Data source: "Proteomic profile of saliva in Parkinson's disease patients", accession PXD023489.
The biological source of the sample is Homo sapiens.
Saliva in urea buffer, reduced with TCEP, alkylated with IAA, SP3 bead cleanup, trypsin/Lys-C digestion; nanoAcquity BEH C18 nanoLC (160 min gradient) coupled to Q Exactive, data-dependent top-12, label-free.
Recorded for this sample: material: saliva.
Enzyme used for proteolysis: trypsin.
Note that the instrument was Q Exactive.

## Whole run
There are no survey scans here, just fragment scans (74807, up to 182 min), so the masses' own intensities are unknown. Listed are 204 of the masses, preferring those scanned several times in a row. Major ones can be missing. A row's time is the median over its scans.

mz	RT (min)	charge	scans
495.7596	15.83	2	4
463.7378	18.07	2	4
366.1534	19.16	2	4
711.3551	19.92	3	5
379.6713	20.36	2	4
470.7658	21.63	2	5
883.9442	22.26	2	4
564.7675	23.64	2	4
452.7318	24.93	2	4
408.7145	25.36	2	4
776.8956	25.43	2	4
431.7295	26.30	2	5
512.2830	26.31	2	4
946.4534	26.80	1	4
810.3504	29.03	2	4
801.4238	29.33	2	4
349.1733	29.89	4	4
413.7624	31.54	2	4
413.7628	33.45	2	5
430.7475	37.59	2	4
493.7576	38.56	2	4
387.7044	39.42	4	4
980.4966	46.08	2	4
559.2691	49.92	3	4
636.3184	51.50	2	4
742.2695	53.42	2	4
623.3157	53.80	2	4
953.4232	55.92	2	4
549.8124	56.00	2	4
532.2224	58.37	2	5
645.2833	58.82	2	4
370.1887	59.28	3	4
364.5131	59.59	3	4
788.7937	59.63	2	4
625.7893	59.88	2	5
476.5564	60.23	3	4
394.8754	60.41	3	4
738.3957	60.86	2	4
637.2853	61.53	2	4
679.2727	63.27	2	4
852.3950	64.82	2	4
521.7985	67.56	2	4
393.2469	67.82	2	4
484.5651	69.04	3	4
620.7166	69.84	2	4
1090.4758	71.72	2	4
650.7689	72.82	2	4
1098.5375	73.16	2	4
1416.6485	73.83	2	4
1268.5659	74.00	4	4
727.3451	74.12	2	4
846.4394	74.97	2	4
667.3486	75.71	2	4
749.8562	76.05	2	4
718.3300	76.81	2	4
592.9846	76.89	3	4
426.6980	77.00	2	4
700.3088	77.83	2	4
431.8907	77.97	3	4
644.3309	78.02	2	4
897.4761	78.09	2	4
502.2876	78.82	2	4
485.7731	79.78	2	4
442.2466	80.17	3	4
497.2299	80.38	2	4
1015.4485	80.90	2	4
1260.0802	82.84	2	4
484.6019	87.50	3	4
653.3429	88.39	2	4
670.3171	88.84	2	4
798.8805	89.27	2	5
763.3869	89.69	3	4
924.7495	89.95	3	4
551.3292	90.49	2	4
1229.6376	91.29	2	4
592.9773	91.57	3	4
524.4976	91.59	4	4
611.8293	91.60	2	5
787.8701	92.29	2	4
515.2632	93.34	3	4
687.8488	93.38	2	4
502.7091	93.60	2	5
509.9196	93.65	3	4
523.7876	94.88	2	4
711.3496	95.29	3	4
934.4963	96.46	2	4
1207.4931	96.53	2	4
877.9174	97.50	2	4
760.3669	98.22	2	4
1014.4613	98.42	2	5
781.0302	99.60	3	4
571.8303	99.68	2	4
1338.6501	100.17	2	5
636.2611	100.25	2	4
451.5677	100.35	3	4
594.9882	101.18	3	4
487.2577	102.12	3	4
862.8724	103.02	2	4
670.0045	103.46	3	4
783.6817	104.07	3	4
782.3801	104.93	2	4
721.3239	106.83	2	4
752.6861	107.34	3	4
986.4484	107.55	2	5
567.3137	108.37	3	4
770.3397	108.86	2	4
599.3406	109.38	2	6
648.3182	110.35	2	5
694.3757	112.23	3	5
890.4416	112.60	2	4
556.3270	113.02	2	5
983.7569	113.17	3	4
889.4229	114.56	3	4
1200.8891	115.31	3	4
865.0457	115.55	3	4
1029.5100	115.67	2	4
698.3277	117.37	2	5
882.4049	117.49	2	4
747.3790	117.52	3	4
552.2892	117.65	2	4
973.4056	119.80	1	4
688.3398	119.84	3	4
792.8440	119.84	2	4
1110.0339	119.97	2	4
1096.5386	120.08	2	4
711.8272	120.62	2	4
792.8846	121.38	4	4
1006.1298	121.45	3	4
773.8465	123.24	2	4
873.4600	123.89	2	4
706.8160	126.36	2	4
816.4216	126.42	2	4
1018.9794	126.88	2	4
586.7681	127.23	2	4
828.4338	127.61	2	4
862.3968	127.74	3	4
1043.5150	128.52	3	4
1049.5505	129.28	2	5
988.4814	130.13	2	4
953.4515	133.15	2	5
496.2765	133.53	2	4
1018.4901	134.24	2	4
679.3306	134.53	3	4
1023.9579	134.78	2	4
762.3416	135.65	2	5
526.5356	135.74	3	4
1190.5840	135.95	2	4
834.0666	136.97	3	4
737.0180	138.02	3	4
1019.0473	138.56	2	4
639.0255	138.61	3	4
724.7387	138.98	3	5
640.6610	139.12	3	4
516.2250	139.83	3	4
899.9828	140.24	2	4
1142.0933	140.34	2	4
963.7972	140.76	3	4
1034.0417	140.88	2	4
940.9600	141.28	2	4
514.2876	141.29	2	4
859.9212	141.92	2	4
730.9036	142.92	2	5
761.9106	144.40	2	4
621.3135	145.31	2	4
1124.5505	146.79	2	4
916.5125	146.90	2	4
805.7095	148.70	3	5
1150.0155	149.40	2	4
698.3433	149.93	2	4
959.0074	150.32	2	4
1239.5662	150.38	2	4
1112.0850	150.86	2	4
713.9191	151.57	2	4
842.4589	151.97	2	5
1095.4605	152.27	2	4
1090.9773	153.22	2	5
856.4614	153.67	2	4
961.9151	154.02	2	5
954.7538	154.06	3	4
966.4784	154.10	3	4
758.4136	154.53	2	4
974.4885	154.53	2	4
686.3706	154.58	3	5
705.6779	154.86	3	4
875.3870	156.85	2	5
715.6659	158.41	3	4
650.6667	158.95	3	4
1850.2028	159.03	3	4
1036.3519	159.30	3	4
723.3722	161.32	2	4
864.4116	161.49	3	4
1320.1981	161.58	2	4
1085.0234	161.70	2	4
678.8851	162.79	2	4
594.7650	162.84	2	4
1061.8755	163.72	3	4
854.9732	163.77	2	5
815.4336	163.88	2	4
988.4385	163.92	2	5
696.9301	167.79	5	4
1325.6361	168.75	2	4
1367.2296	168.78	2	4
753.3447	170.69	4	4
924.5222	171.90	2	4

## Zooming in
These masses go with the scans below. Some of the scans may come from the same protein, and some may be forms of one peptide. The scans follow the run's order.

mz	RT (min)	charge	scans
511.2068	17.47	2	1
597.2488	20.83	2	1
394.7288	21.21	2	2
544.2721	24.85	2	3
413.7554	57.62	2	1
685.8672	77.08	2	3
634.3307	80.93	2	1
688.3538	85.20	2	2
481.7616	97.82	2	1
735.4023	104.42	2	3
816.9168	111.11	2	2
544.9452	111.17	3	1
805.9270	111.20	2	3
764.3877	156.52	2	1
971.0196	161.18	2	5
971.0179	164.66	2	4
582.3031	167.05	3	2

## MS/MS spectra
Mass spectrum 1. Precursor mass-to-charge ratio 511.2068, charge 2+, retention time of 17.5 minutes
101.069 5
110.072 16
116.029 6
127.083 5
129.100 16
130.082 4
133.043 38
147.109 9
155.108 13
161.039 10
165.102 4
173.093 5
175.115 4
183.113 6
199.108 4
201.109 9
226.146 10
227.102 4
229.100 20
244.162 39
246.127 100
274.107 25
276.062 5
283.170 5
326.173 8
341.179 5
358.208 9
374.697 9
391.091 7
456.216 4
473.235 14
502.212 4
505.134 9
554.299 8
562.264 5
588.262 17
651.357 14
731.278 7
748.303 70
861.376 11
Interpreted peaks:
| m/z | ion |
|---|---|
| 244.162 | y2 |
| 358.208 | y3 |
| 473.235 | y4 |
| 588.262 | y5 |
| 861.376 | y7 |
| 341.179 | y3-NH3 |
| 133.043 | a1 |
| 246.127 | a2 |
| 391.091 | int. C[Carbamidomethyl]DD |
| 505.134 | int. C[Carbamidomethyl]DDN |
Peptide: C[Carbamidomethyl]LC[Carbamidomethyl]DDNPK (confident)
From: Prolactin-inducible protein (PIP, P12273)

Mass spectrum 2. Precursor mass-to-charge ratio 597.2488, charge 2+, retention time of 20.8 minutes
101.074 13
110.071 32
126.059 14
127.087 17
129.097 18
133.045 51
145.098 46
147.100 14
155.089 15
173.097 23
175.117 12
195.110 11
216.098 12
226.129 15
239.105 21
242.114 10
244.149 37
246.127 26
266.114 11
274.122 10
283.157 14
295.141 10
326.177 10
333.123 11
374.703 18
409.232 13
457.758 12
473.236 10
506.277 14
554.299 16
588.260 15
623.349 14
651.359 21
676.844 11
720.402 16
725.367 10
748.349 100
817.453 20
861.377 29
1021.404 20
Relative to scan 1, this peptide measures about 172.08 Da heavier. Recurring here: scan 1's y4, y5 and y7.
Interpreted peaks:
| m/z | ion |
|---|---|
| 473.236 | y4 |
| 588.260 | y5 |
| 861.377 | y7 |
| 1021.404 | y8 |
| 333.123 | b3 |
| 145.098 | a2 |
Peptide: TAC[Carbamidomethyl]LC[Carbamidomethyl]DDNPK (leaning)
From: Prolactin-inducible protein (PIP, P12273), if the peptide is right

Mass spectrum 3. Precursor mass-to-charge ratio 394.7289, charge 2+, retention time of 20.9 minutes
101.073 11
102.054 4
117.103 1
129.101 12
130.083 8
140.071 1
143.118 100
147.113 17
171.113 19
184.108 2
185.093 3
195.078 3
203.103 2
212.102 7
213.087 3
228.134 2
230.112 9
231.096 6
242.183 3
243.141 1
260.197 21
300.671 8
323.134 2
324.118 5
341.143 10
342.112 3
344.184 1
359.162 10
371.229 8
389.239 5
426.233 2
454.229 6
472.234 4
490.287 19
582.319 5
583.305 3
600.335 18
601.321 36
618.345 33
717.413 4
Interpreted peaks:
| m/z | ion |
|---|---|
| 147.113 | y1 |
| 260.197 | y2 |
| 389.239 | y3 |
| 490.287 | y4 |
| 618.345 | y5 |
| 717.413 | y6 |
| 171.113 | b2 |
| 129.101 | y1-H2O |
| 371.229 | y3-H2O |
| 600.335 | y5-H2O |
| 601.321 | y5-NH3 |
| 300.671 | y5-H2O++ |
| 143.118 | a2 |
| 203.103 | int. TE-CO |
| 212.102 | int. QT-H2O |
| 213.087 | int. TE-H2O |
| 228.134 | int. VQ |
| 230.112 | int. QT |
| 231.096 | int. TE |
| 344.184 | int. TEL |
| 102.054 | imm(E) |
Peptide: AVQTELK (confident)
From: Prolactin-inducible protein (PIP, P12273)

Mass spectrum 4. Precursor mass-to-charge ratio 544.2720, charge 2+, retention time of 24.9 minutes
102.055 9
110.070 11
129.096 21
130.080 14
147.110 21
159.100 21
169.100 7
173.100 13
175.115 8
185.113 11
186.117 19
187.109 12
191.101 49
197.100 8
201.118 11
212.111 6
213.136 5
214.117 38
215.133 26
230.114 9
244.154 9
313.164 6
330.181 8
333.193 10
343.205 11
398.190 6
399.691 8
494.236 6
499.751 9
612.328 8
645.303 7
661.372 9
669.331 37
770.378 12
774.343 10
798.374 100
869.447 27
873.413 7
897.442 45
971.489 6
Interpreted peaks:
| m/z | ion |
|---|---|
| 191.101 | y2 |
| 187.109 | b2 |
| 343.205 | b3 |
| 669.331 | b6 |
| 798.374 | b7 |
| 399.691 | b7++ |
| 897.442 | b8 |
| 499.751 | b9++ |
| 169.100 | b2-H2O |
| 770.378 | a7 |
| 869.447 | a8 |
| 102.055 | imm(E) |
Peptide: SVRPNDEVTA (confident)
From: Prolactin-inducible protein (PIP, P12273)

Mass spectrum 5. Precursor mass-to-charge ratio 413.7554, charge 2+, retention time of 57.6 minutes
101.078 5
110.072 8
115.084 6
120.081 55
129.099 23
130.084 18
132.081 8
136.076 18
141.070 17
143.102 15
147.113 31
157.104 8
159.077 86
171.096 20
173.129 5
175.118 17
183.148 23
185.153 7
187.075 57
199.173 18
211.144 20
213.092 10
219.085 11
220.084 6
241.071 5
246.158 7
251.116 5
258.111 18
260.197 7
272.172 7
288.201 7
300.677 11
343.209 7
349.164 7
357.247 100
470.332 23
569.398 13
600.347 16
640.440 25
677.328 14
Interpreted peaks:
| m/z | ion |
|---|---|
| 147.113 | y1 |
| 260.197 | y2 |
| 357.247 | y3 |
| 470.332 | y4 |
| 569.398 | y5 |
| 640.440 | y6 |
| 187.075 | b2 |
| 258.111 | b3 |
| 130.084 | y1-NH3 |
| 159.077 | a2 |
| 183.148 | int. IP-CO |
| 211.144 | int. IP |
Peptide: DAAVIPIK (confident)
From: Prolactin-inducible protein (PIP, P12273)

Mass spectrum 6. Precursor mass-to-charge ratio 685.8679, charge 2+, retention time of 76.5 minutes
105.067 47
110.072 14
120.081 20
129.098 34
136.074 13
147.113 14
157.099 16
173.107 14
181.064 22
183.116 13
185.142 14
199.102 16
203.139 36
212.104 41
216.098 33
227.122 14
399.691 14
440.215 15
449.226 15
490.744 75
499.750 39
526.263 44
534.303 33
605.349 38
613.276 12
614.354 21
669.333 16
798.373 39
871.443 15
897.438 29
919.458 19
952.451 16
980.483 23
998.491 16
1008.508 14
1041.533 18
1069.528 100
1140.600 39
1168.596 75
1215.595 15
Against scan 4, the neutral mass is about 283.19 Da heavier. Recurring here: scan 4's b6, b7, b7++, b8 and b9++.
Interpreted peaks:
| m/z | ion |
|---|---|
| 203.139 | y2 |
| 669.333 | b6 |
| 798.373 | b7 |
| 399.691 | b7++ |
| 897.438 | b8 |
| 449.226 | b8++ |
| 998.491 | b9 |
| 499.750 | b9++ |
| 1069.528 | b10 |
| 1168.596 | b11 |
| 980.483 | b9-H2O |
| 490.744 | b9-H2O++ |
| 526.263 | b10-H2O++ |
| 1041.533 | a10 |
| 1140.600 | a11 |
| 212.104 | int. PN |
Peptide: SVRPNDEVTAVLA (confident)
From: Prolactin-inducible protein (PIP, P12273)

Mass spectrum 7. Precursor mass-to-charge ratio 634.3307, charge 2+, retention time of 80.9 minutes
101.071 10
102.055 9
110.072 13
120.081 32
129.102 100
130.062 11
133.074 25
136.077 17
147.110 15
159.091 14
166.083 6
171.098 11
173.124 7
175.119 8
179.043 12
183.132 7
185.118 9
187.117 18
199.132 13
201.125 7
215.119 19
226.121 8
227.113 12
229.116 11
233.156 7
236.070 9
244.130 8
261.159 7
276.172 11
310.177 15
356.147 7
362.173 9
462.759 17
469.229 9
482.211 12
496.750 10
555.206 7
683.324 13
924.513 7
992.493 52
Interpreted peaks:
| m/z | ion |
|---|---|
| 147.110 | y1 |
| 310.177 | y2 |
| 992.493 | y8 |
| 496.750 | y8++ |
| 276.172 | b2 |
| 129.102 | y1-H2O |
| 356.147 | int. PEE |
| 469.229 | int. PEEL |
| 683.324 | int. PEELVD |
| 102.055 | imm(E) |
| 120.081 | imm(F) |
| 136.077 | imm(Y) |
Peptide: FKPEELVDYK (fairly confident)
From: Nucleoside diphosphate kinase B (NME2, P22392) (or a close relative)

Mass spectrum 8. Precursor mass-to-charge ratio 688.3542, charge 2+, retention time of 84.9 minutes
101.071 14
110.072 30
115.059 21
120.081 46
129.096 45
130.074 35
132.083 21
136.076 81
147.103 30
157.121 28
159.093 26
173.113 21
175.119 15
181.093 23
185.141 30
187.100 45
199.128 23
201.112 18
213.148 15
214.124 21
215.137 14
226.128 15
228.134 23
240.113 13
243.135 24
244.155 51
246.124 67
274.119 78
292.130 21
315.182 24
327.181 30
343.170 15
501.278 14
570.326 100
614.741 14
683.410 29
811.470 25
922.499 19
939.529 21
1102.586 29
Interpreted peaks:
| m/z | ion |
|---|---|
| 570.326 | y6 |
| 683.410 | y7 |
| 811.470 | y8 |
| 939.529 | y9 |
| 1102.586 | y10 |
| 274.119 | b2 |
| 922.499 | y9-NH3 |
| 246.124 | a2 |
| 101.071 | imm(Q) |
| 136.076 | imm(Y) |
| 159.093 | imm(W) |
Peptide: SWYQQLPGTAPK (fairly confident)
From: Immunoglobulin lambda variable 1-51 (IGLV1-51, P01701)

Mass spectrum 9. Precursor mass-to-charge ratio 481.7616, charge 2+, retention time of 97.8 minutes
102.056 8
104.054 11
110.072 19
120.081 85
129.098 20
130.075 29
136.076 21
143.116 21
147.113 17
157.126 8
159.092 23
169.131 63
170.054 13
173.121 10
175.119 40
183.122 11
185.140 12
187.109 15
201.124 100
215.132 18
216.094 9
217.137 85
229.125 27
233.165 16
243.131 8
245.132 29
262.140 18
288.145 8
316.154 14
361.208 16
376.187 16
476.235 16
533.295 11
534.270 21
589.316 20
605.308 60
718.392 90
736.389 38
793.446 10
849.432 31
Interpreted peaks:
| m/z | ion |
|---|---|
| 175.119 | y1 |
| 534.270 | y4 |
| 605.308 | y5 |
| 718.392 | y6 |
| 849.432 | y7 |
| 245.132 | b2 |
| 217.137 | a2 |
| 104.054 | imm(M) |
Peptide: IMIAMLDR (confident)
From: Grancalcin (GCA, P28676)

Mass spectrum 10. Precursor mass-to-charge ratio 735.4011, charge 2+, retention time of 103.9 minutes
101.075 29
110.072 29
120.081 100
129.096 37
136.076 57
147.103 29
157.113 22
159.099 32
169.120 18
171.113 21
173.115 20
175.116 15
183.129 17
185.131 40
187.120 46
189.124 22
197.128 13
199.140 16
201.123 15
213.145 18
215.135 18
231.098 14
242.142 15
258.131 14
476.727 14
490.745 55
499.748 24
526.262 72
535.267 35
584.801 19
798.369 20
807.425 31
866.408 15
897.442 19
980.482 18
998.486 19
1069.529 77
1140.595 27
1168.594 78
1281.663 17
Compared with scan 6, the neutral mass is about 99.07 Da heavier. Recurring here: that scan's b7, b8, b9, b9++, b10 and b11.
Interpreted peaks:
| m/z | ion |
|---|---|
| 189.124 | y2 |
| 798.369 | b7 |
| 897.442 | b8 |
| 998.486 | b9 |
| 499.748 | b9++ |
| 1069.529 | b10 |
| 535.267 | b10++ |
| 1168.594 | b11 |
| 584.801 | b11++ |
| 171.113 | y2-H2O |
| 980.482 | b9-H2O |
| 490.745 | b9-H2O++ |
| 526.262 | b10-H2O++ |
| 1140.595 | a11 |
Peptide: SVRPNDEVTAVLAV (fairly confident)
From: Prolactin-inducible protein (PIP, P12273)

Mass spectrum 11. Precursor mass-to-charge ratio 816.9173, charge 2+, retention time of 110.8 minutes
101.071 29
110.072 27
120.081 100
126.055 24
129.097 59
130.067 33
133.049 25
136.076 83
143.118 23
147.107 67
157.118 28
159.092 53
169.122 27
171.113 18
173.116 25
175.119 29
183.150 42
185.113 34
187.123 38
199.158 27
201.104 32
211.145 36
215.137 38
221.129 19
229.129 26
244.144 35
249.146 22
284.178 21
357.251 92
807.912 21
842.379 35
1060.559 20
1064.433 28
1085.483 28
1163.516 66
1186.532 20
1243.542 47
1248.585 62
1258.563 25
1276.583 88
Interpreted peaks: none
Peptide: unassigned

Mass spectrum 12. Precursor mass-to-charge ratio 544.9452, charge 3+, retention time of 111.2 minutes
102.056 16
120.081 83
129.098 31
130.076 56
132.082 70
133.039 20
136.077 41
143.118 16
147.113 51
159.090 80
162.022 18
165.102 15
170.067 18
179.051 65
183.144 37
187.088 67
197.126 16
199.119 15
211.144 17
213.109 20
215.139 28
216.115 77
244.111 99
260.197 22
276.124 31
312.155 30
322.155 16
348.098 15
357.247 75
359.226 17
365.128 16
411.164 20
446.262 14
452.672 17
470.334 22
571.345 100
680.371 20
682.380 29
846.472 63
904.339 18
Interpreted peaks:
| m/z | ion |
|---|---|
| 147.113 | y1 |
| 260.197 | y2 |
| 357.247 | y3 |
| 470.334 | y4 |
| 904.339 | b8-H2O |
| 102.056 | a1 |
| 215.139 | a2 |
Peptide: ELGIC[Carbamidomethyl]PDDAAVIPIK and a sodium ion in place of a proton (+21.982 Da), position not fixed by the fragments (tentative)
From: Prolactin-inducible protein (PIP, P12273), if the peptide is right

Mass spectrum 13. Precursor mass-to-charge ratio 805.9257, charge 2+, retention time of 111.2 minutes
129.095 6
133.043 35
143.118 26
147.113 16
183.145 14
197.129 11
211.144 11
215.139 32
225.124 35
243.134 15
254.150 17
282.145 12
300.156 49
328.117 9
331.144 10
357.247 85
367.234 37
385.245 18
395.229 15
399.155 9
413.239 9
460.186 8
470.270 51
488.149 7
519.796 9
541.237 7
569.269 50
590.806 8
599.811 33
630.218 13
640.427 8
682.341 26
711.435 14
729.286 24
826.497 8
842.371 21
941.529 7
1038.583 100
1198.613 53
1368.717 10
Interpreted peaks:
| m/z | ion |
|---|---|
| 147.113 | y1 |
| 357.247 | y3 |
| 826.497 | y8 |
| 941.529 | y9 |
| 1038.583 | y10 |
| 519.796 | y10++ |
| 1198.613 | y11 |
| 599.811 | y11++ |
| 1368.717 | y13 |
| 243.134 | b2 |
| 300.156 | b3 |
| 413.239 | b4 |
| 590.806 | y11-H2O++ |
| 225.124 | b2-H2O |
| 282.145 | b3-H2O |
| 395.229 | b4-H2O |
| 215.139 | a2 |
| 385.245 | a4 |
| 211.144 | int. IP |
| 328.117 | int. PDD |
| 331.144 | int. GIC[Carbamidomethyl] |
| 133.043 | imm(C(cam)) |
Peptide: ELGIC[Carbamidomethyl]PDDAAVIPIK (confident)
From: Prolactin-inducible protein (PIP, P12273)

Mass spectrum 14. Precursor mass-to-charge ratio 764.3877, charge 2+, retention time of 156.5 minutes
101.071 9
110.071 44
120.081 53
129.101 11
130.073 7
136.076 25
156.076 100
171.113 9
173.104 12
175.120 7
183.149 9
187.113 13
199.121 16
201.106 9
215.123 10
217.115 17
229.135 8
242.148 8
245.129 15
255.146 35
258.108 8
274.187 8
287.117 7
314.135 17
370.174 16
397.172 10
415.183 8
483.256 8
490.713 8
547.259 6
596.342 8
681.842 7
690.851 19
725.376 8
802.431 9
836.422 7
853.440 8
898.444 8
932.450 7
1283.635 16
Interpreted peaks:
| m/z | ion |
|---|---|
| 156.076 | y1 |
| 255.146 | y2 |
| 370.174 | y3 |
| 483.256 | y4 |
| 596.342 | y5 |
| 725.376 | y6 |
| 853.440 | y7 |
| 1283.635 | y11 |
| 690.851 | y12++ |
| 245.129 | b2 |
| 932.450 | b8 |
| 836.422 | y7-NH3 |
| 681.842 | y12-H2O++ |
| 242.148 | int. LQ |
| 258.108 | int. QE |
| 314.135 | int. PTD |
| 415.183 | int. PTDT |
| 101.071 | imm(Q) |
| 110.071 | imm(H) |
| 120.081 | imm(F) |
Peptide: FPTDTLQELLDVH (confident)
From: Guanylate-binding protein 7 (GBP7, Q8N8V2)

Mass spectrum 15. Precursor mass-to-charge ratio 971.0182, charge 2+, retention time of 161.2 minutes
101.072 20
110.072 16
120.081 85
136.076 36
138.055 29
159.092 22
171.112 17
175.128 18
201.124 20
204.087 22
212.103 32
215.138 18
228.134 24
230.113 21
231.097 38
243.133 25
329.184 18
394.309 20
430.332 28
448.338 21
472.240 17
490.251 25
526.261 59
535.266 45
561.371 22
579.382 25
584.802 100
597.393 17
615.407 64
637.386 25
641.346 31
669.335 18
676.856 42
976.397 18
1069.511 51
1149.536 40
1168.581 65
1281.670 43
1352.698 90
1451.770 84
Compared with scan 10, this peptide measures about 471.23 Da heavier. Shared peaks include that scan's b10, b10++, b11 and b11++.
Interpreted peaks:
| m/z | ion |
|---|---|
| 490.251 | y4 |
| 669.335 | b6 |
| 1069.511 | b10 |
| 535.266 | b10++ |
| 1168.581 | b11 |
| 584.802 | b11++ |
| 1281.670 | b12 |
| 641.346 | b12++ |
| 1352.698 | b13 |
| 676.856 | b13++ |
| 1451.770 | b14 |
| 243.133 | y2-H2O |
| 472.240 | y4-H2O |
| 526.261 | b10-H2O++ |
| 171.112 | int. AV |
| 201.124 | int. VT |
| 212.103 | int. PN |
| 228.134 | int. VQ |
| 230.113 | int. QT |
| 231.097 | int. TE |
| 101.072 | imm(Q) |
Peptide: SVRPNDEVTAVLAVQTEL (fairly confident)
From: Prolactin-inducible protein (PIP, P12273)

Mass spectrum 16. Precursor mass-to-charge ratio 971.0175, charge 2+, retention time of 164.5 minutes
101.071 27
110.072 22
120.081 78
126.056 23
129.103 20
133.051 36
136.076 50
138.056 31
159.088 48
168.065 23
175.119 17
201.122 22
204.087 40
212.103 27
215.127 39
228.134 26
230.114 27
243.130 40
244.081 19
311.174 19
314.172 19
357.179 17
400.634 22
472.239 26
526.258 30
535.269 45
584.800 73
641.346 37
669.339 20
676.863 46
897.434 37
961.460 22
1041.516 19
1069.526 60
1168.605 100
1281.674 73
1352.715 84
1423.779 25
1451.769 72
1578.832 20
Same precursor as scan 15, but 3 min later. The peaks in common include scan 15's b10++, b11, b11++, b12, b12++, b13, b13++ and b14.
Interpreted peaks:
| m/z | ion |
|---|---|
| 669.339 | b6 |
| 897.434 | b8 |
| 1069.526 | b10 |
| 535.269 | b10++ |
| 1168.605 | b11 |
| 584.800 | b11++ |
| 1281.674 | b12 |
| 641.346 | b12++ |
| 1352.715 | b13 |
| 676.863 | b13++ |
| 1451.769 | b14 |
| 243.130 | y2-H2O |
| 472.239 | y4-H2O |
| 526.258 | b10-H2O++ |
| 201.122 | int. VT |
| 212.103 | int. PN |
| 228.134 | int. VQ |
| 230.114 | int. QT |
| 101.071 | imm(Q) |
Peptide: SVRPNDEVTAVLAVQTEL (fairly confident)
From: Prolactin-inducible protein (PIP, P12273)

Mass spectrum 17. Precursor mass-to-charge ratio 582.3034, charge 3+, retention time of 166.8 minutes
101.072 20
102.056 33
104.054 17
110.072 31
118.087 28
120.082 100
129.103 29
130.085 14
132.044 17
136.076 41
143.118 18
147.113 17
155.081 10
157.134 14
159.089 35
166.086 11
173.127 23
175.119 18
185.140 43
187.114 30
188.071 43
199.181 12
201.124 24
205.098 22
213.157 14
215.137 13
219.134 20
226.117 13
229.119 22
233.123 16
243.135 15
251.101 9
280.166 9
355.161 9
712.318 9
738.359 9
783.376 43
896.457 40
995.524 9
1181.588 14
Interpreted peaks:
| m/z | ion |
|---|---|
| 118.087 | y1 |
| 219.134 | y2 |
| 213.157 | b2 |
| 233.123 | b4++ |
| 783.376 | b7 |
| 896.457 | b8 |
| 995.524 | b9 |
| 1181.588 | b11 |
| 201.124 | y2-H2O |
| 355.161 | b6-NH3++ |
| 102.056 | imm(E) |
| 104.054 | imm(M) |
| 110.072 | imm(H) |
| 120.082 | imm(F) |
Peptide: VIHDNFGIVEGLMTTV (confident)
From: Glyceraldehyde-3-phosphate dehydrogenase (GAPDH, P04406)

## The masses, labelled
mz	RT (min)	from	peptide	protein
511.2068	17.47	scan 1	C[Carbamidomethyl]LC[Carbamidomethyl]DDNPK	PIP
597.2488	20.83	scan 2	TAC[Carbamidomethyl]LC[Carbamidomethyl]DDNPK (uncertain)	PIP, if the peptide is right
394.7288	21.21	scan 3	AVQTELK	PIP
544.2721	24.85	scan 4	SVRPNDEVTA	PIP
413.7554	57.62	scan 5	DAAVIPIK	PIP
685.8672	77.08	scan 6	SVRPNDEVTAVLA	PIP
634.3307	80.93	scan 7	FKPEELVDYK	NME2 (or a close relative)
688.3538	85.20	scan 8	SWYQQLPGTAPK	IGLV1-51
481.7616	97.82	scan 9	IMIAMLDR	GCA
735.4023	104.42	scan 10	SVRPNDEVTAVLAV	PIP
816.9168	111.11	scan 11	unassigned	-
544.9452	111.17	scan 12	ELGIC[Carbamidomethyl]PDDAAVIPIK, carrying a sodium ion in place of a proton (+21.982 Da) at an undetermined site (only a guess)	PIP, if the peptide is right
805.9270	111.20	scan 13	ELGIC[Carbamidomethyl]PDDAAVIPIK	PIP
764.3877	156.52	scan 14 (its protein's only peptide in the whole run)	FPTDTLQELLDVH	GBP7 (rests on one peptide)
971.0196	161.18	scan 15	SVRPNDEVTAVLAVQTEL	PIP
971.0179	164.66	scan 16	SVRPNDEVTAVLAVQTEL	PIP
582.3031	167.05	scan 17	VIHDNFGIVEGLMTTV	GAPDH

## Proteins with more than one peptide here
- Scans 1, 3, 4, 5, 6, 10, 13, 15 and 16: 8 peptides of Prolactin-inducible protein (PIP, P12273). These scans cover residues 45-63, 89-96 and 119-133 of its 146 residues. Scans 2 and 12 may belong here too.